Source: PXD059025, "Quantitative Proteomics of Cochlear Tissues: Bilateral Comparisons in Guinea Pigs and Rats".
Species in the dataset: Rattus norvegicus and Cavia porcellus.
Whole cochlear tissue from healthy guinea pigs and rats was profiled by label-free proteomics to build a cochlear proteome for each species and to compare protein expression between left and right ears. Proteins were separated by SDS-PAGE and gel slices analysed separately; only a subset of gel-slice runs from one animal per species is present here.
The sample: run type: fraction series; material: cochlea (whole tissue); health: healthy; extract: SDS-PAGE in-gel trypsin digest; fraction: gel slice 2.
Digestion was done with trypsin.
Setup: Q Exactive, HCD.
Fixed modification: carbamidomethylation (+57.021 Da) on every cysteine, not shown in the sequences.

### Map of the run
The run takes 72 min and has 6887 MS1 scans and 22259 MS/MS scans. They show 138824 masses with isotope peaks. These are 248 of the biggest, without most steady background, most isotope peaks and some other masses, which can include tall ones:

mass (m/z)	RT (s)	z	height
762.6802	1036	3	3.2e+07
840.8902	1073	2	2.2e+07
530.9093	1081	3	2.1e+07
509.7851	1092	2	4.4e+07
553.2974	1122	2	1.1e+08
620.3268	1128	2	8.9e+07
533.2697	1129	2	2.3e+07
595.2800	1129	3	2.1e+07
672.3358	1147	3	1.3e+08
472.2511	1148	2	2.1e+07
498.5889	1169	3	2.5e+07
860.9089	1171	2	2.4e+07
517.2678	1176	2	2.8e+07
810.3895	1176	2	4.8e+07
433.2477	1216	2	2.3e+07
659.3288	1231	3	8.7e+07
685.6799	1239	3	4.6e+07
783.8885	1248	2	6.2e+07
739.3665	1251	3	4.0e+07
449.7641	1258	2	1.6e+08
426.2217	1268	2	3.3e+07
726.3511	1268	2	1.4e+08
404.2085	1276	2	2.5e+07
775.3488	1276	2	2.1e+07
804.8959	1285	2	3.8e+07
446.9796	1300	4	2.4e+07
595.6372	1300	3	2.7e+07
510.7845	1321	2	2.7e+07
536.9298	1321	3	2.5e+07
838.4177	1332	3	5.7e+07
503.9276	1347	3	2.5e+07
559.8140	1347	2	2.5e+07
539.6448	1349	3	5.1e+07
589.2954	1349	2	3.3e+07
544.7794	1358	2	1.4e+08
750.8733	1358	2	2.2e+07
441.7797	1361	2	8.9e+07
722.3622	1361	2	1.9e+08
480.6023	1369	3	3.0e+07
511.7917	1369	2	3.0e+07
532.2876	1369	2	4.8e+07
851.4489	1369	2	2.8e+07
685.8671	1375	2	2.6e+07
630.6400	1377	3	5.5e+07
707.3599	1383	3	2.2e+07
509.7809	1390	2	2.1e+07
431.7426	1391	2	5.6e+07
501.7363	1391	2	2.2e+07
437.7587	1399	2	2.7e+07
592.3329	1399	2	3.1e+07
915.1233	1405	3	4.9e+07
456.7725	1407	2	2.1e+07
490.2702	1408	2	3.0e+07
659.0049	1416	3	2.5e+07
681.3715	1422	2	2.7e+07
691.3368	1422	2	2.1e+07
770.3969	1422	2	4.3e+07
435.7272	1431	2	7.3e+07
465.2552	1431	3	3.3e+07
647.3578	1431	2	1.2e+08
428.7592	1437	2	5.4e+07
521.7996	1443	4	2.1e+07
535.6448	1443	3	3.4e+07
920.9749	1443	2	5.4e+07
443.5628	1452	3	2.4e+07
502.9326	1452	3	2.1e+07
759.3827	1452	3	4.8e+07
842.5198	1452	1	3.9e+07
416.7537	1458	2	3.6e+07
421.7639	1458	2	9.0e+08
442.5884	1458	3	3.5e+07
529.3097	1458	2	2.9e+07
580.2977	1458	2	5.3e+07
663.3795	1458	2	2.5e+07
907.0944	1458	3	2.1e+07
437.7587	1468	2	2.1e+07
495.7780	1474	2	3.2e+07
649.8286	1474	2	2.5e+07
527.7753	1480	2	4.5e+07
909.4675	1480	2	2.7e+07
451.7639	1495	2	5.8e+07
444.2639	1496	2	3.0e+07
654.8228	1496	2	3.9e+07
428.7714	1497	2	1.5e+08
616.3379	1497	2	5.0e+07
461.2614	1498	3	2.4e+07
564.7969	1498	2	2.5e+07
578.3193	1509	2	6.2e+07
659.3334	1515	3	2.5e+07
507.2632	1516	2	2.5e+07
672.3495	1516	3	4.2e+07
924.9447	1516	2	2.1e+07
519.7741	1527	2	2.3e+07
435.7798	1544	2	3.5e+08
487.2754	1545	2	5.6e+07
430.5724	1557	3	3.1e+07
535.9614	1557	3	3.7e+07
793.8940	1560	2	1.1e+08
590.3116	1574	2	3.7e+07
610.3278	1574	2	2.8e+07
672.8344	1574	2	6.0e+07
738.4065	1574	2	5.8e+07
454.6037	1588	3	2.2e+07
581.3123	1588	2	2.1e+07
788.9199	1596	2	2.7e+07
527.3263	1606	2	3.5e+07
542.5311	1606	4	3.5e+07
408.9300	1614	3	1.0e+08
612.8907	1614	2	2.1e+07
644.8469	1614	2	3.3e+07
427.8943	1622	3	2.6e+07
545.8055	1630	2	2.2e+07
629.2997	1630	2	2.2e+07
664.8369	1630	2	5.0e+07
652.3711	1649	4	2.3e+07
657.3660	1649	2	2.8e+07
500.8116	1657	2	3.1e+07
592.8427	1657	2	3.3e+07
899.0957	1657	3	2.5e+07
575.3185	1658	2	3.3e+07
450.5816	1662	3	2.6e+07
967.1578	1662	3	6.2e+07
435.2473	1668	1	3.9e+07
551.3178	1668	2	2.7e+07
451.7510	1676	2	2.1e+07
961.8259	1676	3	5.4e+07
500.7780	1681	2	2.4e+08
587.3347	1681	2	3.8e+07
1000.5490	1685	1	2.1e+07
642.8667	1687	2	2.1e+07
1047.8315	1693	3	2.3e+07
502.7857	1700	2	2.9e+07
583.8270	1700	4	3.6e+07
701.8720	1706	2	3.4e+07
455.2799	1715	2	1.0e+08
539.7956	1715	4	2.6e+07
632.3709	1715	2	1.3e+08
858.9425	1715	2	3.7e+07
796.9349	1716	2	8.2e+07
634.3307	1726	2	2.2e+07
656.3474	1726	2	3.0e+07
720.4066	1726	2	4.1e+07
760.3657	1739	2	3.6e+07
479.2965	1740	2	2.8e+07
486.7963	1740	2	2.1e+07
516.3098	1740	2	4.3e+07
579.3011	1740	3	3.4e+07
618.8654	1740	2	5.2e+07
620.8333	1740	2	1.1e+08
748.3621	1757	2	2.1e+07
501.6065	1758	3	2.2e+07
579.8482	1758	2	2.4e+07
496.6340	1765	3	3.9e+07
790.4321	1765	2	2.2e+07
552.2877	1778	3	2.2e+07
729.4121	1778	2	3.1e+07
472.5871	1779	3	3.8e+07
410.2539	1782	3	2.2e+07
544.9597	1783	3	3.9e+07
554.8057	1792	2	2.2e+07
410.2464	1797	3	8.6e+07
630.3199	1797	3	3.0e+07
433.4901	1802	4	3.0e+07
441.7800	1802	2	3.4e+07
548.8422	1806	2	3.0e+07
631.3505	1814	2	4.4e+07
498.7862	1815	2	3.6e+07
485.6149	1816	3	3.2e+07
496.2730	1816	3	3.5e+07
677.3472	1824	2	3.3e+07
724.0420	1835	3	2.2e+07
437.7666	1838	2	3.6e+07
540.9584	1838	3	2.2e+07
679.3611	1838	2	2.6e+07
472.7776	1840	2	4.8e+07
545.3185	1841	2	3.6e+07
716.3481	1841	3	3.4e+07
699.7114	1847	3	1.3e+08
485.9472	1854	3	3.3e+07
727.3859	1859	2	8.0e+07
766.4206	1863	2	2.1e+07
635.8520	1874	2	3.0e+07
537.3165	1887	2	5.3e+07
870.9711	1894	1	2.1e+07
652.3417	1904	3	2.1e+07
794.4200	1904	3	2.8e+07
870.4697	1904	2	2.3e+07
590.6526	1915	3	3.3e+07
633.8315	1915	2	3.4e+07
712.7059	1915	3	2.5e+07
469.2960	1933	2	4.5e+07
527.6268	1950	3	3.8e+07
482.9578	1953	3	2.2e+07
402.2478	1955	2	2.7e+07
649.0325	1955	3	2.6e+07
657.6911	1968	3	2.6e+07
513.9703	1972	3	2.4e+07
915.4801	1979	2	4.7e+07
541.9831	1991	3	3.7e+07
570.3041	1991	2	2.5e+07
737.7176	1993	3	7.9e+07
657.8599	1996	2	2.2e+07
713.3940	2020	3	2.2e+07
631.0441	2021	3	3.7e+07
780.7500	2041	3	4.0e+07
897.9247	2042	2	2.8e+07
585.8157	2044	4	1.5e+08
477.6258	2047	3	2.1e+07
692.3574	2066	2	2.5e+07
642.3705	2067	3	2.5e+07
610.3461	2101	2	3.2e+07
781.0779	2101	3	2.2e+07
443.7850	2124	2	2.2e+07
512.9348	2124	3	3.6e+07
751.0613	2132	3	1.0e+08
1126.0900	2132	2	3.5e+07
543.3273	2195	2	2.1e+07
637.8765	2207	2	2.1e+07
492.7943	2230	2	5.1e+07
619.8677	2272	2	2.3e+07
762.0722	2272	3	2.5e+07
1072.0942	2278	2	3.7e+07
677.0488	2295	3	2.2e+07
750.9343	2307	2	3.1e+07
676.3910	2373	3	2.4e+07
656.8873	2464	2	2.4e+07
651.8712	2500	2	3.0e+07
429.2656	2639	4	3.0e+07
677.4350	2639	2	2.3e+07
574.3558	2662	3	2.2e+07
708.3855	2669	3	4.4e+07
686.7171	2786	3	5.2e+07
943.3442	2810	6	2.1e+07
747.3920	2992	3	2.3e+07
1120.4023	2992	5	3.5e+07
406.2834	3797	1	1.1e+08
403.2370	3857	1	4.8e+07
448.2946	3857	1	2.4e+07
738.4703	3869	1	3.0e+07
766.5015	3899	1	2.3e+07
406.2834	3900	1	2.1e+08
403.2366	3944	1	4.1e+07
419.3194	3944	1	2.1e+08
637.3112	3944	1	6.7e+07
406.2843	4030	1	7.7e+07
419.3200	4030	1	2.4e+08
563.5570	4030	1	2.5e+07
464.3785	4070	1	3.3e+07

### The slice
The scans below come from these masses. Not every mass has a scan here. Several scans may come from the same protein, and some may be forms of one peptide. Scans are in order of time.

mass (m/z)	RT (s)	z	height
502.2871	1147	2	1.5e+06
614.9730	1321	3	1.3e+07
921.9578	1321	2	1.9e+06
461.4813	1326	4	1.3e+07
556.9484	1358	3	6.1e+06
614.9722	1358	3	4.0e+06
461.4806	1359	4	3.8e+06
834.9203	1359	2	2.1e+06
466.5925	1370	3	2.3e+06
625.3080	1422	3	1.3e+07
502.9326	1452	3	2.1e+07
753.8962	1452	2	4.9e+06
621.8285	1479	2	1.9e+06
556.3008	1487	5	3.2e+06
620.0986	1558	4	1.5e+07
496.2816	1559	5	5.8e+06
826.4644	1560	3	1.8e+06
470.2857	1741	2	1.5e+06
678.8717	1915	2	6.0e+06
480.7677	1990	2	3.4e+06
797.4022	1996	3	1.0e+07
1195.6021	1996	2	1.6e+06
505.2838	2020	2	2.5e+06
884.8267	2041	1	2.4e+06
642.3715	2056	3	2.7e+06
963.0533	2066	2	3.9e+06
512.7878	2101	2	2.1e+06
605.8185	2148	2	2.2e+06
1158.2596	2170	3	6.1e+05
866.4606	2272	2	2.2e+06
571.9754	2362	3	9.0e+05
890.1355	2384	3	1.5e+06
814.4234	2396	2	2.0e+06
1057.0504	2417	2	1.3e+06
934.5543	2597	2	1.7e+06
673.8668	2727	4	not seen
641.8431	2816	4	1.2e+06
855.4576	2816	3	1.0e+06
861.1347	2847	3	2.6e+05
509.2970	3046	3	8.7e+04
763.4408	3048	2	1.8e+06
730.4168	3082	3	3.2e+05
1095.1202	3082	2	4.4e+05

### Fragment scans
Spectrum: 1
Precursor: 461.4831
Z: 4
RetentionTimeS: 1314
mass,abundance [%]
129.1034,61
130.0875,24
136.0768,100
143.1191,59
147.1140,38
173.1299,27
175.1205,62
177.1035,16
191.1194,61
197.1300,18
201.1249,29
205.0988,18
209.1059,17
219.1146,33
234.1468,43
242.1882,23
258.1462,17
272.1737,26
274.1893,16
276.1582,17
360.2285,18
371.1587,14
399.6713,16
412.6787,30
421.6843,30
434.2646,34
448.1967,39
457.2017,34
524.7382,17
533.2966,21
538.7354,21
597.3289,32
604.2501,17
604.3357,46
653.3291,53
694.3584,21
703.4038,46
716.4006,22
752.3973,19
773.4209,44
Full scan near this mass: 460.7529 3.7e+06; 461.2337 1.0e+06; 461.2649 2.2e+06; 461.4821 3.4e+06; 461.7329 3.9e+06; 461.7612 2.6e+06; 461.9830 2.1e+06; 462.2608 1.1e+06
Fragment ions: Y immonium = 136.08, y1-H2O = 129.10, y2 = 234.15, b8-H2O++ = 448.20, y1 = 147.11, b8++ = 457.20, y4 = 434.26, y5 = 597.33, b7++ = 421.68, b7-H2O++ = 412.68, y1-NH3 = 130.09, b9++ = 538.74, b5 = 604.25, b2 = 209.11, b6++ = 371.16
Best match: HAEEHHTAYAVYSLSK (almost certain)
From: Murinoglobulin-1 (Mug1, Q03626)

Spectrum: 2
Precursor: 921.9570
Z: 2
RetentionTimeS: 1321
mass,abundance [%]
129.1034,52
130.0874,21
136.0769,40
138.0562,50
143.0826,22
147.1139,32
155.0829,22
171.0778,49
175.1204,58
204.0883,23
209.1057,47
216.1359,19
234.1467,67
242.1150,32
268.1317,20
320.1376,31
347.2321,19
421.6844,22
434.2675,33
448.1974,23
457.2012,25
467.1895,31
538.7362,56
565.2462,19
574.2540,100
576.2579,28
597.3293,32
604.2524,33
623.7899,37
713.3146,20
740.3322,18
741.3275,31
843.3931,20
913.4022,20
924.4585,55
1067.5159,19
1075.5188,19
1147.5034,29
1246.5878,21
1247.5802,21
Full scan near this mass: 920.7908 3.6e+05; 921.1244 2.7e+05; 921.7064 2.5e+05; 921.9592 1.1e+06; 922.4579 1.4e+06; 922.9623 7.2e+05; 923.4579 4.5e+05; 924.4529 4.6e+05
The same neutral mass as scan 1, at another charge and at about the same time. Recurring here: that scan's b2, b5, b8++, b9++, y1, y2, y4 and y5.
Fragment ions: b10++ = 574.25, y2 = 234.15, b9++ = 538.74, y1-H2O = 129.10, b2 = 209.11, Y immonium = 136.08, b11++ = 623.79, b5 = 604.25, y4 = 434.27, y1 = 147.11, y5 = 597.33, b3-H2O = 320.14, b4 = 467.19, b10 = 1147.50, a5 = 576.26, b8++ = 457.20, b8-H2O++ = 448.20, y1-NH3 = 130.09, b8 = 913.40, b10-H2O++ = 565.25, y2-H2O = 216.14, y3 = 347.23
Best match: HAEEHHTAYAVYSLSK (almost certain)
From: Murinoglobulin-1 (Mug1, Q03626)

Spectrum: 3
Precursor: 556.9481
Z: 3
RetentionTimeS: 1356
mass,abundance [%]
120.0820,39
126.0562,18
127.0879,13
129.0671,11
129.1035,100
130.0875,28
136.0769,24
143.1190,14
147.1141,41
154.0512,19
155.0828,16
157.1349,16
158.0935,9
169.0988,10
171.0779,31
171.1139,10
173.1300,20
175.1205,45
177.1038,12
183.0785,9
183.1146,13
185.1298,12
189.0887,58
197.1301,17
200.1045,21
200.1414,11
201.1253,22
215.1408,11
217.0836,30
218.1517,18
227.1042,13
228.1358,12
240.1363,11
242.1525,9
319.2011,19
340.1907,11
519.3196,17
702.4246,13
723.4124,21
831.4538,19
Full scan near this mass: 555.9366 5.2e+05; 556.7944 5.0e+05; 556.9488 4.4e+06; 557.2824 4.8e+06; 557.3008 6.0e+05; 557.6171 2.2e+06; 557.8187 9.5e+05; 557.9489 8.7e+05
Fragment ions: y1-H2O = 129.10, a2 = 189.09, y1 = 147.11, F immonium = 120.08, b2 = 217.08, y1-NH3 = 130.09, y2-NH3 = 201.13, y7 = 723.41, y3 = 319.20, y2 = 218.15, y5 = 519.32, y2-H2O = 200.14
Best match: SEETKQNEGFSLTAK (highly likely)
From: Complement C3 (C3, P01026)

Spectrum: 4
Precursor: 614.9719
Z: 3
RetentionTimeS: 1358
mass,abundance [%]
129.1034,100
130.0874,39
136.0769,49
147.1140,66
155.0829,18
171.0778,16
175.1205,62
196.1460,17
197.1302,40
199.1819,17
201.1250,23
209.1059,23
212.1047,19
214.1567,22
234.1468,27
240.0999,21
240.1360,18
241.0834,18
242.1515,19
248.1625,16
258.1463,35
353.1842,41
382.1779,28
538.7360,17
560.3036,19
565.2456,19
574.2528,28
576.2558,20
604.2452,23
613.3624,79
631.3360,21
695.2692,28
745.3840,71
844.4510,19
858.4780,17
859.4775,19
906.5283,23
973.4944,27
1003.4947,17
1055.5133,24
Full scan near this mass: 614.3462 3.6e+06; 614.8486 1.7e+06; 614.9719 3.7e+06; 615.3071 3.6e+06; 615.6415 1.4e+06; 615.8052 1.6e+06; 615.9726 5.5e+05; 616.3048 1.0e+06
The same neutral mass as scan 2, in a different charge state. Recurring here: scan 2's b2, b5, b9++, b10++, y1 and y2.
Fragment ions: y1-H2O = 129.10, y1 = 147.11, Y immonium = 136.08, y1-NH3 = 130.09, b10++ = 574.25, y2 = 234.15, b2 = 209.11, b5 = 604.25, a5 = 576.26, b10-H2O++ = 565.25, b9++ = 538.74
Best match: HAEEHHTAYAVYSLSK (highly likely)
From: Murinoglobulin-1 (Mug1, Q03626)

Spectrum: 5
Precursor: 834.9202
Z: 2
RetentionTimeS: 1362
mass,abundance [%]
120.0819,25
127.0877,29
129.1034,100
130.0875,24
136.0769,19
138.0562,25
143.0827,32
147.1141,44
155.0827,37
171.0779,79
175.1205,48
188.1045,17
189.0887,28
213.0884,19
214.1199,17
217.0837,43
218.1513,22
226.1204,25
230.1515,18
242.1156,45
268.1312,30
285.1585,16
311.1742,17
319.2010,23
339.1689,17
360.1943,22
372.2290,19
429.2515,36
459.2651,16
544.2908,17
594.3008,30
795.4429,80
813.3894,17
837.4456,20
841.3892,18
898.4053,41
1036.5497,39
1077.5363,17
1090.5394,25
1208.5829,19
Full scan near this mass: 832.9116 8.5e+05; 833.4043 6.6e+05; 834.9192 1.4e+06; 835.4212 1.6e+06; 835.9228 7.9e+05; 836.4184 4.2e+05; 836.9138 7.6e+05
Same neutral mass as scan 3, in a different charge state and at about the same time. Recurring here: that scan's b2, y1, y2 and y3.
Fragment ions: y1-H2O = 129.10, y1 = 147.11, b2 = 217.08, a2 = 189.09, F immonium = 120.08, y1-NH3 = 130.09, y3 = 319.20, y2 = 218.15, y10-NH3 = 1077.54
Best match: SEETKQNEGFSLTAK (highly likely)
From: Complement C3 (C3, P01026)

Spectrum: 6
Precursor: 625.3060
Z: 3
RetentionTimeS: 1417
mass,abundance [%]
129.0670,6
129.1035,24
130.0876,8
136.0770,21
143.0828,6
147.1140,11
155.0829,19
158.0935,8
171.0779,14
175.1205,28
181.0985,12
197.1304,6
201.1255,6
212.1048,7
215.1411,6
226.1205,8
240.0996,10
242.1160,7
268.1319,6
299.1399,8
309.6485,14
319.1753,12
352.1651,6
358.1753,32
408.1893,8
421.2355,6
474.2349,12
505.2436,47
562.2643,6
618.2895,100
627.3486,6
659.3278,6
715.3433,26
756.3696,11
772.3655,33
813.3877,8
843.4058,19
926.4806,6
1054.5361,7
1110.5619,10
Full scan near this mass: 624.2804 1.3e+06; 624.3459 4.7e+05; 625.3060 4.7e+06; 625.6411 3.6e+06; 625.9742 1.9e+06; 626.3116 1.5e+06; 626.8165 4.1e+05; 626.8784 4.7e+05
Fragment ions: no ion series assigned
Best match: no reliable match

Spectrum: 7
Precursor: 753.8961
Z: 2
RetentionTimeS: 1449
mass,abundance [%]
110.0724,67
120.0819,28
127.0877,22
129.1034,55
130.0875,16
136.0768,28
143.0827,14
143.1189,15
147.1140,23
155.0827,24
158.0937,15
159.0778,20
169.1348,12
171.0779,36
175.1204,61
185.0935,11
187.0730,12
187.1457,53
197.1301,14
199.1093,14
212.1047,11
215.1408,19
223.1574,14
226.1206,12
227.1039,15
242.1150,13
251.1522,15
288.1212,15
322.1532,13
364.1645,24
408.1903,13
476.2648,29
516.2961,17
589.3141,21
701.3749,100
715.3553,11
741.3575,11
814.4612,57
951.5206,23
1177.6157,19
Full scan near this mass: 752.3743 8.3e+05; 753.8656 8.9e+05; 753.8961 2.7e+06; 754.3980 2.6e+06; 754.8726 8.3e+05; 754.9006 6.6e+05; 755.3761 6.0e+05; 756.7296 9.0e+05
Fragment ions: y7 = 701.37, H immonium = 110.07, y1 = 175.12, y8 = 814.46, a2 = 187.15, y9++ = 476.26, internal PEH = 364.16, y9 = 951.52, y11++ = 589.31, b2 = 215.14, y11 = 1177.62, y5 = 516.30, internal HL = 251.15, internal PE = 227.10, y1-NH3 = 158.09, internal PE-CO = 199.11, internal HL-CO = 223.16, b2-H2O = 197.13
Best match: TLDPEHLGQGGVQR (almost certain)
From: a variant or close relative of Complement C3 (C3, P01026)

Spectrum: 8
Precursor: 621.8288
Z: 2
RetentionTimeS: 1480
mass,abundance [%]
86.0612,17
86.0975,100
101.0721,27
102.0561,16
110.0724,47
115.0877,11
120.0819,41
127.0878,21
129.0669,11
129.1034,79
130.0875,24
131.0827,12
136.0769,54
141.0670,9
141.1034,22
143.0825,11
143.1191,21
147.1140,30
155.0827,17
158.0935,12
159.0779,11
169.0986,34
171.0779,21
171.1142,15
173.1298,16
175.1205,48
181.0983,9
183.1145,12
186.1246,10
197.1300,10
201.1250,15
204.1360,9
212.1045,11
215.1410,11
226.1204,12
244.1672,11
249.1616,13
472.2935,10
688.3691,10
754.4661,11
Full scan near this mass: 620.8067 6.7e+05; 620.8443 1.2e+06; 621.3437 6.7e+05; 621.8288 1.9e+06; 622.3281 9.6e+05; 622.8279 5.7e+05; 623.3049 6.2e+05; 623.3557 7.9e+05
Fragment ions: L/I immonium = 86.10, y1 = 175.12, E immonium = 102.06, y1-NH3 = 158.09, a2 = 131.08, b2 = 159.08, y6 = 688.37, y4 = 472.29, b2-H2O = 141.07
Best match: SAPAVESELSPR (less likely)
From: Murinoglobulin-1 (Mug1, Q03626), if the peptide is right

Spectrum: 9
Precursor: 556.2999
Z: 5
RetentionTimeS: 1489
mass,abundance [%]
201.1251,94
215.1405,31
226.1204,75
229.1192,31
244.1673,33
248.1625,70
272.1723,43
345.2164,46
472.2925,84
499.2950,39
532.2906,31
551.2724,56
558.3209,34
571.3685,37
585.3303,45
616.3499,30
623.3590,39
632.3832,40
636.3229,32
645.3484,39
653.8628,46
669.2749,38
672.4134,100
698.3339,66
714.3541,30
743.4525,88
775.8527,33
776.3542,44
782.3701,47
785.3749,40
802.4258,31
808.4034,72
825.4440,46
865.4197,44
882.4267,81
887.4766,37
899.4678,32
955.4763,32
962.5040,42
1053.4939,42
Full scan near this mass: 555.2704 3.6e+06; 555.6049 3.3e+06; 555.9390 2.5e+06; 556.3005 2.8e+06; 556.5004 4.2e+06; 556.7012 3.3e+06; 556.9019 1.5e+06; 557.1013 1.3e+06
Fragment ions: b2 = 201.13, y2 = 248.16, y10++ = 653.86, y3 = 345.22, y9++ = 585.33, y10-NH3++ = 645.35, b11++ = 636.32, y13-NH3++ = 802.43
Best match: SLDKEAIREDNSIHWERPQKPTK (highly likely)
From: Murinoglobulin-1 (Mug1, Q03626)
Looks chimeric with: ISLCHGNPSFSSETK, 3+, precursor 555.27. Ions: y5 = 551.27, b7 = 782.37, y7 = 785.37, y8 = 882.43, y10 = 1053.49

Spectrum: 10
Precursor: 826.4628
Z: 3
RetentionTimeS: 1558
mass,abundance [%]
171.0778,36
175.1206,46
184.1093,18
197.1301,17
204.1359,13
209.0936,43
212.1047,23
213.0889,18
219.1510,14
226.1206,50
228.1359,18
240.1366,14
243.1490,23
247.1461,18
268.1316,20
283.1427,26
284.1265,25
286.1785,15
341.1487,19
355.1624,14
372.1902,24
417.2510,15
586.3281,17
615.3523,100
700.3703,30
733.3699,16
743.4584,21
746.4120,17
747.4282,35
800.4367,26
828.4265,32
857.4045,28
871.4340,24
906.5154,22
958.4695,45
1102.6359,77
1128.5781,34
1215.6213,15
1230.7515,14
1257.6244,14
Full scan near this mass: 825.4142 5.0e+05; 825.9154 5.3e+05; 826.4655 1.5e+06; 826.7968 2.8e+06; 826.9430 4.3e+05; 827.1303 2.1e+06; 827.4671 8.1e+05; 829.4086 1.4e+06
Fragment ions: y6 = 615.35, y10 = 1102.64, b2-NH3 = 226.12, internal PGQ = 283.14, b3 = 372.19, b2 = 243.15, y8 = 906.52, y7 = 743.46, internal SVV = 286.18, b3-NH3 = 355.16
Best match: NKESVVFVQTDKPVYKPGQSVK (about even)
From: Murinoglobulin-1 (Mug1, Q03626), if the peptide is right

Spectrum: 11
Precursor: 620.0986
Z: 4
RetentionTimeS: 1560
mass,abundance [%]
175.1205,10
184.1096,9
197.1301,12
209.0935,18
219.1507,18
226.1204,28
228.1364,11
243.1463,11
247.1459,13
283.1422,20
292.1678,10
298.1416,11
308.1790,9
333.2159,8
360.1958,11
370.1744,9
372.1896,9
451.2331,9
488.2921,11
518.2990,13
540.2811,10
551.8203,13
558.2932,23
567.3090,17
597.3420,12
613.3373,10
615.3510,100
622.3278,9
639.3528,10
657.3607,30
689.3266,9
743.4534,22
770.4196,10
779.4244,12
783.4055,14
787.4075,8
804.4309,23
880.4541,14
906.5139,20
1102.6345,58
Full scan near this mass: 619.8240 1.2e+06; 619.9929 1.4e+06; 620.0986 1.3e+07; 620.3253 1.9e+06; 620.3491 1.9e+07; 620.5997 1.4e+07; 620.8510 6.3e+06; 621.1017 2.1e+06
Fragment ions: y6 = 615.35, y10 = 1102.63, b6 = 657.36, b2-NH3 = 226.12, b5 = 558.29, b7 = 804.43, y7 = 743.45, y8 = 906.51, internal PGQ = 283.14, internal VF-CO = 219.15, internal VF = 247.15, y5 = 518.30, y10++ = 551.82, internal PV = 197.13, y6-H2O = 597.34, y14-NH3++ = 779.42, internal KPVY = 488.29, b2 = 243.15, internal VQ = 228.14, internal PVY = 360.20, b5-H2O = 540.28, internal YK = 292.17, b6-H2O = 639.35, b3 = 372.19, internal PGQS = 370.17, y6++ = 308.18, b7-NH3 = 787.41, y3 = 333.22
Best match: NKESVVFVQTDKPVYKPGQSVK (almost certain)
From: Murinoglobulin-1 (Mug1, Q03626)

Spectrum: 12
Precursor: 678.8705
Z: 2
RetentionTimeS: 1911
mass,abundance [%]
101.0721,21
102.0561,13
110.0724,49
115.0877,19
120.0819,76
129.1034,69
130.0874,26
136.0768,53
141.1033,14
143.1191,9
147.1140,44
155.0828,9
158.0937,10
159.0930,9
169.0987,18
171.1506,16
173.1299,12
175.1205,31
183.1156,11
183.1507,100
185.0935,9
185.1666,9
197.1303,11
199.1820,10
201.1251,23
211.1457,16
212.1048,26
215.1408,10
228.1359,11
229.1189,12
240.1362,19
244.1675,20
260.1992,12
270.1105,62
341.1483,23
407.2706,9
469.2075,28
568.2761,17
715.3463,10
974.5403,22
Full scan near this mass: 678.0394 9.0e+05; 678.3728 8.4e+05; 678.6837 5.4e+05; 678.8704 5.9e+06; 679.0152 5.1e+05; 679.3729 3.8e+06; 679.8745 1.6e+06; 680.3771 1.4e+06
Fragment ions: F immonium = 120.08, y1-H2O = 129.10, b3 = 270.11, y1 = 147.11, internal PNEQ = 469.21, y1-NH3 = 130.09, internal PNE = 341.15, y8 = 974.54, Q immonium = 101.07, internal PNEQV = 568.28, E immonium = 102.06, y2 = 260.20, internal PNEQVF = 715.35, y3 = 407.27
Best match: GDPIPNEQVFIK (highly likely)
From: Murinoglobulin-1 (Mug1, Q03626) (or a close relative)

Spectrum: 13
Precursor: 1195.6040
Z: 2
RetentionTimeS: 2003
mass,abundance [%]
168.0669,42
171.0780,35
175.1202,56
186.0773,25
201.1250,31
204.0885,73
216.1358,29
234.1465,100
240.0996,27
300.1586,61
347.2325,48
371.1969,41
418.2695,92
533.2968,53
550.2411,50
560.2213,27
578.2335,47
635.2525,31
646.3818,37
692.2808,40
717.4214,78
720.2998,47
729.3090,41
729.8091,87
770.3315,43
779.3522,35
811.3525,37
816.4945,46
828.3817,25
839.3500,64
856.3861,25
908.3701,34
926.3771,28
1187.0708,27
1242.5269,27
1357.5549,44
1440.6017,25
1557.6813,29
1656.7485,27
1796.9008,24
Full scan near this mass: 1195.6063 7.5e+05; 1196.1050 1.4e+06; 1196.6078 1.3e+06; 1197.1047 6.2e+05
Fragment ions: y2 = 234.15, y4 = 418.27, b14-NH3++ = 729.81, y7 = 717.42, b8-NH3 = 839.35, internal ALD = 300.16, y5 = 533.30, y3 = 347.23, b5-NH3 = 578.23, y8 = 816.49, b13-NH3 = 1357.55, b14-H2O++ = 729.31, internal ALDA = 371.20, b7-NH3 = 692.28, y6 = 646.38, internal TV = 201.13, b6-NH3 = 635.25, y2-H2O = 216.14, b15-NH3 = 1557.68, b9-NH3 = 926.38, b16-NH3 = 1656.75, b2-NH3 = 240.10, prec-NH3++ = 1187.07, b12-NH3 = 1242.53, b8 = 856.39, b16-H2O++ = 828.38
Best match: QQNSHGGFSSTQDTVVALDALSK (highly likely)
From: Murinoglobulin-1 (Mug1, Q03626) (or a close relative)

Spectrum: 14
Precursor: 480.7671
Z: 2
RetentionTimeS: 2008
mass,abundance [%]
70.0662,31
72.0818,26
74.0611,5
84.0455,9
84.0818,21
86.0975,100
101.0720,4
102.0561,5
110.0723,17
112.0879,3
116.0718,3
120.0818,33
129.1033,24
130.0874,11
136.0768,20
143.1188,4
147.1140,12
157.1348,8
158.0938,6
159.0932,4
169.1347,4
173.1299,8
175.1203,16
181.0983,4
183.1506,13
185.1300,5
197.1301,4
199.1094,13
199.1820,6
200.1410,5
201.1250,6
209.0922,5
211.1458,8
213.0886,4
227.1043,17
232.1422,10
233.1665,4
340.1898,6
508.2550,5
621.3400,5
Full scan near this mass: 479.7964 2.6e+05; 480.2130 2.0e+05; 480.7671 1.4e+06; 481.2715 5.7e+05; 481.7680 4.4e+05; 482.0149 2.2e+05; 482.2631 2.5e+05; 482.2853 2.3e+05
Fragment ions: no ion series assigned
Best match: no reliable match

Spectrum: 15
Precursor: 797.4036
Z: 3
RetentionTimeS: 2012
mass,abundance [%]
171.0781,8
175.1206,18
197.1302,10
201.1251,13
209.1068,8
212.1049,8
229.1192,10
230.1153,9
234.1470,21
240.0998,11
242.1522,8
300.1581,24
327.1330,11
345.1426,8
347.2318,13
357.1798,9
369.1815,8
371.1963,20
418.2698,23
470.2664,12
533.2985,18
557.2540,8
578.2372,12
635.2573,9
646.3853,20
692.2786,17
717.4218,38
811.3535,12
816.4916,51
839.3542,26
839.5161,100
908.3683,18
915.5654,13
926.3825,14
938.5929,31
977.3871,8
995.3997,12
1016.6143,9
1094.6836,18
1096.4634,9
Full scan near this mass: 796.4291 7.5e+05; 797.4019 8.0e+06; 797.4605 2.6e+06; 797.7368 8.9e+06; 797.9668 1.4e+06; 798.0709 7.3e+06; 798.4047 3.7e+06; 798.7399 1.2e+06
Same neutral mass as scan 13, in a different charge state and at about the same time. Recurring here: scan 13's y2, y3, y4, y5, y6, y7 and y8.
Fragment ions: y8 = 816.49, y7 = 717.42, b8-NH3 = 839.35, internal ALD = 300.16, y4 = 418.27, y2 = 234.15, internal ALDA = 371.20, y6 = 646.39, y5 = 533.30, b7-NH3 = 692.28, b9-NH3 = 926.38, y9 = 915.57, y3 = 347.23, y4-NH3++ = 201.13, b5-NH3 = 578.24, b2-NH3 = 240.10, internal TQD-H2O = 327.13, internal LD = 229.12, b6-NH3 = 635.26, internal TQ = 230.12, y10 = 1016.61, internal TQ-H2O = 212.10, internal TQD = 345.14
Best match: QQNSHGGFSSTQDTVVALDALSK (highly likely)
From: Murinoglobulin-1 (Mug1, Q03626) (or a close relative)

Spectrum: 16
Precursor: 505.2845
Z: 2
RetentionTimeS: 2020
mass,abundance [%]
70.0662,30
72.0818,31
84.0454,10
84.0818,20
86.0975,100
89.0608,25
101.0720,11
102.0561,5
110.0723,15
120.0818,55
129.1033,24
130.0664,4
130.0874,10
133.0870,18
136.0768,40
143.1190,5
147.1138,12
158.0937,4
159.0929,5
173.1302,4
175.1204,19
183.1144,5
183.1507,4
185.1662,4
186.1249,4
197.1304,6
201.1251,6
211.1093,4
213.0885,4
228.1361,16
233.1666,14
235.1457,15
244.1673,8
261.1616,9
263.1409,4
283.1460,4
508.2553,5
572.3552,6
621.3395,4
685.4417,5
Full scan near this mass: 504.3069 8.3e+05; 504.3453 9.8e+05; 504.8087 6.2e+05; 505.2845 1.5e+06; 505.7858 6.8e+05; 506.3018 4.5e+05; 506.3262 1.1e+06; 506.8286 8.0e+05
Fragment ions: L/I immonium = 86.10, F immonium = 120.08, y1 = 175.12, a2 = 233.17, Q immonium = 101.07, E-H2O immonium = 84.05, b2 = 261.16, y4 = 508.26, E immonium = 102.06, y5 = 621.34, y1-NH3 = 158.09
Best match: LFQLGFER (almost certain)
From: Alpha-tectorin (Tecta, A6J3T0)

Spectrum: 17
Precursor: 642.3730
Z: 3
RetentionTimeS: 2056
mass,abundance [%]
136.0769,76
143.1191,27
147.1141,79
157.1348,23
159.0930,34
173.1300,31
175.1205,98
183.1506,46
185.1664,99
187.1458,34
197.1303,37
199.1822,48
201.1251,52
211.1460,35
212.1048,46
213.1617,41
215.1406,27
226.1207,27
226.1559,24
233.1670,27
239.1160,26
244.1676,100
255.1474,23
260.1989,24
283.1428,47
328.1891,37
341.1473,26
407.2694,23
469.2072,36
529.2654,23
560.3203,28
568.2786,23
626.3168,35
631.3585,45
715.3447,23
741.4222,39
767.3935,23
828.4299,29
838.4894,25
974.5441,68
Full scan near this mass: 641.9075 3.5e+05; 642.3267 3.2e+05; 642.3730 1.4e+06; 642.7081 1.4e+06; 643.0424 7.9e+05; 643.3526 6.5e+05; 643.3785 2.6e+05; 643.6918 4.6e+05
Relative to scan 12, the neutral mass is about 568.37 Da heavier. The peaks in common include scan 12's y1, y2, y3 and y8.
Fragment ions: a2 = 185.17, y1 = 147.11, y8 = 974.54, b2 = 213.16, b7 = 741.42, b3 = 328.19, internal PNEQ = 469.21, internal PNE = 341.15, y2 = 260.20, internal PNEQVF = 715.34, y3 = 407.27, internal PNEQV = 568.28
Best match: LVDIKGDPIPNEQVFIK (highly likely)
From: Murinoglobulin-1 (Mug1, Q03626) (or a close relative)

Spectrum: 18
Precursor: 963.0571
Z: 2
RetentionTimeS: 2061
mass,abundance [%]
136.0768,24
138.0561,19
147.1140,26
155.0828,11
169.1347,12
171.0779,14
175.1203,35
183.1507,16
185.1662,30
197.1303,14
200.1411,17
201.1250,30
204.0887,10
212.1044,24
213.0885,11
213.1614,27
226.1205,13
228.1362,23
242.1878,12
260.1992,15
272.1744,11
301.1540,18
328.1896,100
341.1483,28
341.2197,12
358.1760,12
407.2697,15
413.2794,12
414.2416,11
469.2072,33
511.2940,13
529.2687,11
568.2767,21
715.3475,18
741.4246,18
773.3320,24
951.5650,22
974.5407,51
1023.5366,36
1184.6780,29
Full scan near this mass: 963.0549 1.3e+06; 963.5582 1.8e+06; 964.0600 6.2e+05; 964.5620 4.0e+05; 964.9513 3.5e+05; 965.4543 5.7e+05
Same neutral mass as scan 17, in a different charge state and at about the same time. Recurring here: that scan's b2, b3, b7, y1, y2, y3 and y8.
Fragment ions: b3 = 328.19, y8 = 974.54, internal PNEQ = 469.21, a2 = 185.17, y10 = 1184.68, internal PNE = 341.15, b2 = 213.16, y1 = 147.11, b9 = 951.57, internal PNEQV = 568.28, b7 = 741.42, internal PNEQVF = 715.35, internal KGD = 301.15, y3 = 407.27, y2 = 260.20, y2-H2O = 242.19, internal DIKG = 414.24
Best match: LVDIKGDPIPNEQVFIK (highly likely)
From: Murinoglobulin-1 (Mug1, Q03626) (or a close relative)

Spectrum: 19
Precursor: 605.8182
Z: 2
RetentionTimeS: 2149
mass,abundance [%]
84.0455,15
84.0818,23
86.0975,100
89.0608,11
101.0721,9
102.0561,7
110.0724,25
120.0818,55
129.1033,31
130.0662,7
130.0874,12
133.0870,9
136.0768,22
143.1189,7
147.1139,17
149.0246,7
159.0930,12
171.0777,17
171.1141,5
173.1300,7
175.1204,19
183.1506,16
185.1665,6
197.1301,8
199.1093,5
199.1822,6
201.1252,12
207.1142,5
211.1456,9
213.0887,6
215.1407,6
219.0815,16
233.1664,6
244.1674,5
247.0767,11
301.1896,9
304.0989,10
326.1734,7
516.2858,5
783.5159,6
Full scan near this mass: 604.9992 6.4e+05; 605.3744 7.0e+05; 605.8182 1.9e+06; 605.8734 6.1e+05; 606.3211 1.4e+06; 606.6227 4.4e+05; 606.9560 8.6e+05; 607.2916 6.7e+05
Fragment ions: L/I immonium = 86.10, F immonium = 120.08, y1-H2O = 129.10, K-NH3 immonium = 84.08, y1 = 147.11, a2 = 219.08, y1-NH3 = 130.09, b2 = 247.08, b3 = 304.10
Best match: DMGLTAFTNLK (highly likely)
From: Murinoglobulin-1 (Mug1, Q03626) (or a close relative)

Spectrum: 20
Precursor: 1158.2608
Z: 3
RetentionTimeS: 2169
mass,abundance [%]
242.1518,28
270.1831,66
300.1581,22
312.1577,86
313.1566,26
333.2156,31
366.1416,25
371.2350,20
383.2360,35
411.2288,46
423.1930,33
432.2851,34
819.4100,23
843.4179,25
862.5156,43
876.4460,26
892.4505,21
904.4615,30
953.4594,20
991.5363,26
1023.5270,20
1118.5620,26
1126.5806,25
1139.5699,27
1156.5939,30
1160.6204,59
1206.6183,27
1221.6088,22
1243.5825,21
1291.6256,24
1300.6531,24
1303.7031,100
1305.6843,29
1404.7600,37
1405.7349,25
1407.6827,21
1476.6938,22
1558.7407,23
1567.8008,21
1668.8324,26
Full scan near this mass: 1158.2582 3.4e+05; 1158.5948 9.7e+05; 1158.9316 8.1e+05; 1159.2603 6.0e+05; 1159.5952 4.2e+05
Fragment ions: y12 = 1303.70, internal PVD = 312.16, b3 = 270.18, internal PVDV = 411.23, y8 = 862.52, y13 = 1404.76, y4 = 432.29, y3 = 333.22, y11 = 1206.62, y15 = 1668.83, y9 = 991.54, b13-H2O = 1291.63, y14 = 1567.80, b19++ = 953.46, b10 = 1023.53
Best match: GLVEPVDVVDNGDGTHTVTYTPSQEGPYIVSVK (highly likely)
From: Filamin B (Flnb, A0A0G2JXT8)

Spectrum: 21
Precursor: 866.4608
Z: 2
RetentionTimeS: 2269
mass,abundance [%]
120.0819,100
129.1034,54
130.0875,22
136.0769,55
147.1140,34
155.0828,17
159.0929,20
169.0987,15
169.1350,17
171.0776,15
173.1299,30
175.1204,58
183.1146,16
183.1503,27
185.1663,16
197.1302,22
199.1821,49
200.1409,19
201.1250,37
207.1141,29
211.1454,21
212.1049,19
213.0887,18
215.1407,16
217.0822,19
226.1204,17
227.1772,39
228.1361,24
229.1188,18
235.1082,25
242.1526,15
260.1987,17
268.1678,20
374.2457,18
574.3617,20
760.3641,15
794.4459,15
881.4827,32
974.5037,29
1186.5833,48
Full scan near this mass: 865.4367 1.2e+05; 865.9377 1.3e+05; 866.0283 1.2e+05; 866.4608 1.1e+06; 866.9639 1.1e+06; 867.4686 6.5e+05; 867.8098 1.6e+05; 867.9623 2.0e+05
Fragment ions: F immonium = 120.08, Y immonium = 136.08, y1-H2O = 129.10, y1 = 147.11, y8 = 881.48, a2 = 207.11, b2 = 235.11, y1-NH3 = 130.09, y5 = 574.36, y3 = 374.25, y2 = 260.20, y7 = 794.45
Best match: FSIDTSSISGYSLNIK (highly likely)
From: Murinoglobulin-1 (Mug1, Q03626) (or a close relative)

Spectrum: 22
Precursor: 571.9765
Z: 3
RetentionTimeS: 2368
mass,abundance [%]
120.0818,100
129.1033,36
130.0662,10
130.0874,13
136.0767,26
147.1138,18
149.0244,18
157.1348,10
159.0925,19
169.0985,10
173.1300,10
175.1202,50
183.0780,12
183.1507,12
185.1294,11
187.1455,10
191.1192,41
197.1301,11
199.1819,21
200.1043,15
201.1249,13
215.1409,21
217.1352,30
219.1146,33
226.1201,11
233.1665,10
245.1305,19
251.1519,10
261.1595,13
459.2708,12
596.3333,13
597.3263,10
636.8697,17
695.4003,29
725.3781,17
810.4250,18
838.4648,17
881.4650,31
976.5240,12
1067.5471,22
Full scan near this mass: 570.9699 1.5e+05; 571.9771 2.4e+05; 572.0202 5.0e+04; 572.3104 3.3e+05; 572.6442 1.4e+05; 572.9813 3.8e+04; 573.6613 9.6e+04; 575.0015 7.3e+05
Fragment ions: F immonium = 120.08, y1 = 175.12, a2 = 191.12, b2 = 219.11, y8 = 881.47, internal PF-CO = 217.14, y6 = 695.40, y9 = 1067.55, internal PF = 245.13, W immonium = 159.09, y7 = 810.43, internal FI = 261.16, y5 = 596.33, y4 = 459.27, internal IA = 185.13, internal AP = 169.10, internal IA-CO = 157.13, internal FI-CO = 233.17
Best match: AFIAPFWADVHNGIR (almost certain)
From: Alpha-tectorin (Tecta, A6J3T0)

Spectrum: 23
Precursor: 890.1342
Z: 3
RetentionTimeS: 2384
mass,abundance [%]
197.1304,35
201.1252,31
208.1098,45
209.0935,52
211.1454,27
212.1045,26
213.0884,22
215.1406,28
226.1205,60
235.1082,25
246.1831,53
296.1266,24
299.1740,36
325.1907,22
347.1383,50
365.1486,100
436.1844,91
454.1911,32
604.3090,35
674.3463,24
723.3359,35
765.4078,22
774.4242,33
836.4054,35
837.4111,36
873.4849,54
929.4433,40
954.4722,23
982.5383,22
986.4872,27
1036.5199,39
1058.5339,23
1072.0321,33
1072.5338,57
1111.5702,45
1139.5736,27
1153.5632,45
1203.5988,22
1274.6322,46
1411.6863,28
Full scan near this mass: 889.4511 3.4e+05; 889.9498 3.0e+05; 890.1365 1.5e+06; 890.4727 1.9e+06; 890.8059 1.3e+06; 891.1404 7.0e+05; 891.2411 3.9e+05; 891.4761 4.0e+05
Fragment ions: no ion series assigned
Best match: no peptide assigned

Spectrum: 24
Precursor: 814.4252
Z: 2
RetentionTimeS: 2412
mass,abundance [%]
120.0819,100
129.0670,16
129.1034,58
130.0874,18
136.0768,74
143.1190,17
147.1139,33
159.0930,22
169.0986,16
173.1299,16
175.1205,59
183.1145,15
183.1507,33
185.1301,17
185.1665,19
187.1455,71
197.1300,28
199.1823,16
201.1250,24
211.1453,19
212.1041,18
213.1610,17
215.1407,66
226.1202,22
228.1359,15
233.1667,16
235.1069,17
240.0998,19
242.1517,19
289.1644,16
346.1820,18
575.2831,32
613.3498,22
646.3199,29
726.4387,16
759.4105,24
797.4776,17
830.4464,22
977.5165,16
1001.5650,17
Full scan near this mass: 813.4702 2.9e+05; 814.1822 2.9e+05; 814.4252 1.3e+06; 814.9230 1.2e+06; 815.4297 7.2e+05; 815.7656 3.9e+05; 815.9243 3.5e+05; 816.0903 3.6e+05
Fragment ions: F immonium = 120.08, Y immonium = 136.08, a2 = 187.15, b2 = 215.14, y1-H2O = 129.10, y1 = 147.11, y5 = 575.28, y6 = 646.32, b2-H2O = 197.13, y7 = 759.41, y8 = 830.45, internal LAG = 242.15, y1-NH3 = 130.09, b3 = 346.18, internal AL = 185.13, internal AG = 129.07, y9 = 977.52
Best match: TLMAYAFALAGNQEK (almost certain)
From: Murinoglobulin-1 (Mug1, Q03626)

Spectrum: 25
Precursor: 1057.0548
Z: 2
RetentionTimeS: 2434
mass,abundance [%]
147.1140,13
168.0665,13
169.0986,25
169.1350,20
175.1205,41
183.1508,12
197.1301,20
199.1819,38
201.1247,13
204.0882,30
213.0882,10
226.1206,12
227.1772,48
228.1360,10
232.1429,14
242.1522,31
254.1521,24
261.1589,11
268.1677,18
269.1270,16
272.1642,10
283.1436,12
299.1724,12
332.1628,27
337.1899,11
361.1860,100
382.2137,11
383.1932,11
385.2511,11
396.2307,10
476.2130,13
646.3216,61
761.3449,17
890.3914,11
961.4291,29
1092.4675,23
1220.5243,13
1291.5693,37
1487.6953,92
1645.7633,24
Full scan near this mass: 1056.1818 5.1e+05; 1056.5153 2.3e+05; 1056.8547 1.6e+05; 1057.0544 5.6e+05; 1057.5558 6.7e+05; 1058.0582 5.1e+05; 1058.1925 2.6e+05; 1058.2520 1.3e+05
Fragment ions: y3 = 361.19, y14 = 1487.70, y6 = 646.32, b2 = 227.18, y1 = 175.12, a2 = 199.18, y12 = 1291.57, internal LQ = 242.15, y9 = 961.43, y16 = 1645.76, y10 = 1092.47, internal PV = 197.13, internal PV-CO = 169.14, internal PVA = 268.17, y7 = 761.34, y11 = 1220.52, y4 = 476.21, internal LQG = 299.17, y8 = 890.39
Best match: ILLQGTPVAQMAEDAVDGER (almost certain)
From: Complement C3 (C3, P01026)

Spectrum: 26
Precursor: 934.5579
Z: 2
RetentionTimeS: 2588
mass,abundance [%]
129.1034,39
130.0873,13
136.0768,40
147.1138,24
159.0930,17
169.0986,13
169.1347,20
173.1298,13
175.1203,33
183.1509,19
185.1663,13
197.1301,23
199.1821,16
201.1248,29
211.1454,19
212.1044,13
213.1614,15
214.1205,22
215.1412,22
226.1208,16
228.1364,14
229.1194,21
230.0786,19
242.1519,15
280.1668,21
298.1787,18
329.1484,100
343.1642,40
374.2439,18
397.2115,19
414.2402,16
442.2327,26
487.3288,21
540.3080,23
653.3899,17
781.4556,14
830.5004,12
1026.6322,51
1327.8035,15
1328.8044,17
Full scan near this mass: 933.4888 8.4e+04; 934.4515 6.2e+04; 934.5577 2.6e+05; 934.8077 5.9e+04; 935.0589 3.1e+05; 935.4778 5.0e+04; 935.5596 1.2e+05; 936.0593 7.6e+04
Fragment ions: b3 = 329.15, y10 = 1026.63, internal NDL = 343.16, y1-H2O = 129.10, b4 = 442.23, y1 = 147.11, internal PVTLE = 540.31, b2 = 214.12, internal SLP-H2O = 280.17, y5 = 487.33, y4 = 374.24, internal SLP = 298.18, internal PVTLEL = 653.39, y13 isotope = 1328.80, a4 = 414.24, internal LGA = 242.15, y13 = 1327.80, internal GAV = 228.14, y1-NH3 = 130.09, y8 = 830.50
Best match: VNDLVTSLPVTLELGAVK (almost certain)
From: Alpha-tectorin (Tecta, A6J3T0)

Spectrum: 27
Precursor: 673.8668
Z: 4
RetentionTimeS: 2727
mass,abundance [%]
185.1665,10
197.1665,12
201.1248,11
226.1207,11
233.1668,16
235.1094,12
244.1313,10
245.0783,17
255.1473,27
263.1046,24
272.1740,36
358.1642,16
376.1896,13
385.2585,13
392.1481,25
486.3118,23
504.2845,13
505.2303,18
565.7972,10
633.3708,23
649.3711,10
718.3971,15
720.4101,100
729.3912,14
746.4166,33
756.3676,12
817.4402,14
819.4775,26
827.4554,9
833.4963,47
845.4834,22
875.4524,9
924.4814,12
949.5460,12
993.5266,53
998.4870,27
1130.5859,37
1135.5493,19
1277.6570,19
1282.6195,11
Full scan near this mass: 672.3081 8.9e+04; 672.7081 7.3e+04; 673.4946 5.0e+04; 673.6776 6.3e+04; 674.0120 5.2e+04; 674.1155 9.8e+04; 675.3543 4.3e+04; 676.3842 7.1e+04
Fragment ions: y6 = 720.41, y8 = 993.53, y7 = 833.50, y9 = 1130.59, y2 = 272.17, b6 = 746.42, y2-NH3 = 255.15, internal FDE = 392.15, internal FD = 263.10, y5 = 633.37, y4 = 486.31, b7 = 845.48, y10 = 1277.66, internal LFDE = 505.23, internal DE = 245.08, internal DEL = 358.16, b6-NH3 = 729.39, y13++ = 817.44, internal LFD = 376.19, b4 = 504.28, y3 = 385.26, internal SF = 235.11, y15++ = 924.48, internal LS = 201.12, y9++ = 565.80, b4-NH3++ = 244.13
Best match: KLFDELVVDKDLFHCLSFTIPR (almost certain)
From: Murinoglobulin-1 (Mug1, Q03626)

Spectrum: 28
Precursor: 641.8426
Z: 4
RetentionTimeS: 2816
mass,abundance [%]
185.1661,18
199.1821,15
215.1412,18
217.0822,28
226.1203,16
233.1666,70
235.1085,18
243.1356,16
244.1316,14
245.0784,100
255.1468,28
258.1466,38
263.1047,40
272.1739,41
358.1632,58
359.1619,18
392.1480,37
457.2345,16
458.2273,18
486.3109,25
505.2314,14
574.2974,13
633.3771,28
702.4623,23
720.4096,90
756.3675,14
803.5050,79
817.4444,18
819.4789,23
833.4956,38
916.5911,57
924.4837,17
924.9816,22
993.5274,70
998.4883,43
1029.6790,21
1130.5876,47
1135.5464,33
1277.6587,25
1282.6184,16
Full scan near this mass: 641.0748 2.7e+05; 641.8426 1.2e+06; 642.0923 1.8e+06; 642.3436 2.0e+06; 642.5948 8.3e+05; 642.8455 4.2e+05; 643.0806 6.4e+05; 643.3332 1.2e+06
Relative to scan 27, this peptide measures about 128.10 Da lighter. Shared peaks include that scan's y5, y6, y7, y8, y9, y10, y13++ and y15++.
Fragment ions: y6 = 720.41, y8 = 993.53, a2 = 233.17, internal DEL = 358.16, y9 = 1130.59, y2 = 272.17, y7 = 833.50, internal FDE = 392.15, y5 = 633.38, y2-NH3 = 255.15, y10 = 1277.66, y4 = 486.31, y15++ isotope = 924.98, y13++ = 817.44, internal VDKD = 458.23, internal DKD = 359.16, y15++ = 924.48, internal DELV = 457.23, b4 = 505.23
Best match: LFDELVVDKDLFHCLSFTIPR (almost certain)
From: Murinoglobulin-1 (Mug1, Q03626)

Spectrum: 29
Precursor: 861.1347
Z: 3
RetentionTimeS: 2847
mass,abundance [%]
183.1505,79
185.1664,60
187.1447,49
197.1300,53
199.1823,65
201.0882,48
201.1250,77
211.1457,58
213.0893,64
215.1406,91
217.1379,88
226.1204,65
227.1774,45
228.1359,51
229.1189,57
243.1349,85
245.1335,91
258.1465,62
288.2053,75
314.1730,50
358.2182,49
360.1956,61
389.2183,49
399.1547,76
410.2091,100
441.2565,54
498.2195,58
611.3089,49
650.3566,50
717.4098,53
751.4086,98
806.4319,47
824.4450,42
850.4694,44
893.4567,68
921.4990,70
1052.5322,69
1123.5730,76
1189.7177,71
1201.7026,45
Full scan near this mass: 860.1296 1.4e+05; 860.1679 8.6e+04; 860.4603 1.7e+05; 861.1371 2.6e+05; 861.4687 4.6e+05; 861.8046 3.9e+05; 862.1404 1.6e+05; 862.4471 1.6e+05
Fragment ions: y6 = 751.41, b2 = 245.13, a2 = 217.14, y10 = 1123.57, internal PDGE = 399.15, y9 = 1052.53, y2-H2O = 258.15, internal PDGEV = 498.22, b6-H2O = 717.41, y5 = 650.36, internal PDGEVI = 611.31, b3 = 358.22, y7 = 850.47
Best match: MLIYTILPDGEVIADSVTFQVEK (highly likely)
From: Murinoglobulin-1 (Mug1, Q03626)

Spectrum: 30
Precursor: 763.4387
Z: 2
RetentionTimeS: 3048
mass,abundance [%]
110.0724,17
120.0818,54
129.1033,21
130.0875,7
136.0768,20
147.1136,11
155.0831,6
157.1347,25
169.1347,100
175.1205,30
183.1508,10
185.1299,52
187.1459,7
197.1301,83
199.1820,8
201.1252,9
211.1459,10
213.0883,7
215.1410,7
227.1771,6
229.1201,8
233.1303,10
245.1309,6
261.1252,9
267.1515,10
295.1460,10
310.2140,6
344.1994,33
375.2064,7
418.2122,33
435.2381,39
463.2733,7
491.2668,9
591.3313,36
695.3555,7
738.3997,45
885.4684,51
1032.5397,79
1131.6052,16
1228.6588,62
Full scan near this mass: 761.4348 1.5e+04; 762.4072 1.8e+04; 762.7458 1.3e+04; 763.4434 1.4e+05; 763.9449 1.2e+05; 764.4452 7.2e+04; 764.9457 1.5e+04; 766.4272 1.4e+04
Fragment ions: internal PV-CO = 169.13, internal PV = 197.13, y8 = 1032.54, y10 = 1228.66, F immonium = 120.08, b2 = 185.13, y7 = 885.47, y6 = 738.40, y3 = 435.24, y5 = 591.33, y3-NH3 = 418.21, internal PVF = 344.20, y1 = 175.12, a2 = 157.13, Y immonium = 136.08, y9 = 1131.61, internal PY-CO = 233.13, internal FF = 295.15, internal IP = 211.15, internal IP-CO = 183.15, internal FF-CO = 267.15, internal PY = 261.13, internal PVFF = 491.27, internal PVFFFG = 695.36, internal IPV = 310.21
Best match: LAIPVFFFGVPYR (almost certain)
From: Alpha-tectorin (Tecta, A6J3T0)

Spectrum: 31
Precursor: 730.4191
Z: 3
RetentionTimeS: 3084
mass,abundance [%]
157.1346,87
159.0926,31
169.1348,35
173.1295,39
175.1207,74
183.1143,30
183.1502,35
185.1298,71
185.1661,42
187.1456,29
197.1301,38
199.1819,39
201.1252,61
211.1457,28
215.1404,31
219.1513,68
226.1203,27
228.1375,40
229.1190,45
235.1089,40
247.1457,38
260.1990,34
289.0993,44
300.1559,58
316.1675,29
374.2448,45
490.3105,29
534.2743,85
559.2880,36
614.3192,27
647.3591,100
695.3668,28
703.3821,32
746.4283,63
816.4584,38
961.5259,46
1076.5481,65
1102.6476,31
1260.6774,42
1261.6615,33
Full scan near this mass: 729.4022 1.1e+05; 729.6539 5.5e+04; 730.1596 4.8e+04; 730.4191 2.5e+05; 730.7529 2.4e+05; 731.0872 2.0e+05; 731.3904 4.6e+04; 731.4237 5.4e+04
Fragment ions: y6 = 647.36, y5 = 534.27, a2 = 219.15, y10 = 1076.55, y7 = 746.43, internal AID = 300.16, y9 = 961.53, y4 = 374.24, internal CGA = 289.10, y12 = 1260.68, internal GAV = 228.14, b2 = 247.15, b7 = 703.38, b3-H2O = 316.17
Best match: VFSLAANLIAIDSQVLCGAVK (almost certain)
From: a variant or close relative of Complement C3 (C3, P01026)

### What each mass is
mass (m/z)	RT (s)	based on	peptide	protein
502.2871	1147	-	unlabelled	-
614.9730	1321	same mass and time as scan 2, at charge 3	HAEEHHTAYAVYSLSK	Mug1
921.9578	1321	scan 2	HAEEHHTAYAVYSLSK	Mug1
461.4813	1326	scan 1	HAEEHHTAYAVYSLSK	Mug1
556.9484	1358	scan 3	SEETKQNEGFSLTAK	C3
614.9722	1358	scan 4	HAEEHHTAYAVYSLSK	Mug1
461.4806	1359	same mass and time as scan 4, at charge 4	HAEEHHTAYAVYSLSK	Mug1
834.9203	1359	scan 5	SEETKQNEGFSLTAK	C3
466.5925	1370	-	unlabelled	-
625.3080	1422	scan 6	unlabelled	-
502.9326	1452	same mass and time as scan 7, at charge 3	TLDPEHLGQGGVQR	a variant or close relative of C3
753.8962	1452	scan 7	TLDPEHLGQGGVQR	a variant or close relative of C3
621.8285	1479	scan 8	SAPAVESELSPR (only a guess)	Mug1, if the peptide is right
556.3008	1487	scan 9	SLDKEAIREDNSIHWERPQKPTK	Mug1
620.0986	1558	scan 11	NKESVVFVQTDKPVYKPGQSVK	Mug1
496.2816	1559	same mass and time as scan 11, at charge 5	NKESVVFVQTDKPVYKPGQSVK	Mug1
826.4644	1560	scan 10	NKESVVFVQTDKPVYKPGQSVK (uncertain)	Mug1, if the peptide is right
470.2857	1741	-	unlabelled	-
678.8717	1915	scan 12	GDPIPNEQVFIK	Mug1 (or a close relative)
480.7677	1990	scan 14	unlabelled	-
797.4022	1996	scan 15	QQNSHGGFSSTQDTVVALDALSK	Mug1 (or a close relative)
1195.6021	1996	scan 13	QQNSHGGFSSTQDTVVALDALSK	Mug1 (or a close relative)
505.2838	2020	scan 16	LFQLGFER	Tecta
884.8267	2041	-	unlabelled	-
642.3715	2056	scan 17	LVDIKGDPIPNEQVFIK	Mug1 (or a close relative)
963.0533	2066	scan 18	LVDIKGDPIPNEQVFIK	Mug1 (or a close relative)
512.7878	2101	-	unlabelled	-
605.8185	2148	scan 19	DMGLTAFTNLK	Mug1 (or a close relative)
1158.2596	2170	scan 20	GLVEPVDVVDNGDGTHTVTYTPSQEGPYIVSVK	Flnb
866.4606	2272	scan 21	FSIDTSSISGYSLNIK	Mug1 (or a close relative)
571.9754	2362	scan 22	AFIAPFWADVHNGIR	Tecta
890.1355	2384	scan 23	unlabelled	-
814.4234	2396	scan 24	TLMAYAFALAGNQEK	Mug1
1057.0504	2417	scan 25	ILLQGTPVAQMAEDAVDGER	C3
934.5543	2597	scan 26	VNDLVTSLPVTLELGAVK	Tecta
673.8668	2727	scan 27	KLFDELVVDKDLFHCLSFTIPR	Mug1
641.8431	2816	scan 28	LFDELVVDKDLFHCLSFTIPR	Mug1
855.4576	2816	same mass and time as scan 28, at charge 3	LFDELVVDKDLFHCLSFTIPR	Mug1
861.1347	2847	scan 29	MLIYTILPDGEVIADSVTFQVEK	Mug1
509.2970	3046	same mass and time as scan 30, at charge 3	LAIPVFFFGVPYR	Tecta
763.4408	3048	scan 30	LAIPVFFFGVPYR	Tecta
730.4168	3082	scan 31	VFSLAANLIAIDSQVLCGAVK	a variant or close relative of C3
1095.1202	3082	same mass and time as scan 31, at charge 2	VFSLAANLIAIDSQVLCGAVK	a variant or close relative of C3

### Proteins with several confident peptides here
- Scans 1, 2, 4, 9, 11, 12, 13, 15, 17, 18, 19, 21, 24, 27, 28 and 29: 12 peptides of Murinoglobulin-1 (Mug1, Q03626). These scans cover residues 72-93, 124-145, 369-385, 405-420, 439-454, 540-562, 672-682, 1161-1175, 1182-1204 and 1254-1276 of its 1487 residues. 5 of the peptides could also come from a close relative. Scans 8 and 10 may belong here too.
- Scans 3, 5, 7, 25 and 31: 4 peptides of Complement C3 (C3, P01026) or of its close relatives.
- Scans 16, 22, 26 and 30: 4 peptides of Alpha-tectorin (Tecta, A6J3T0). These scans cover residues 51-63, 94-108, 402-419 and 1820-1827 of its 2155 residues.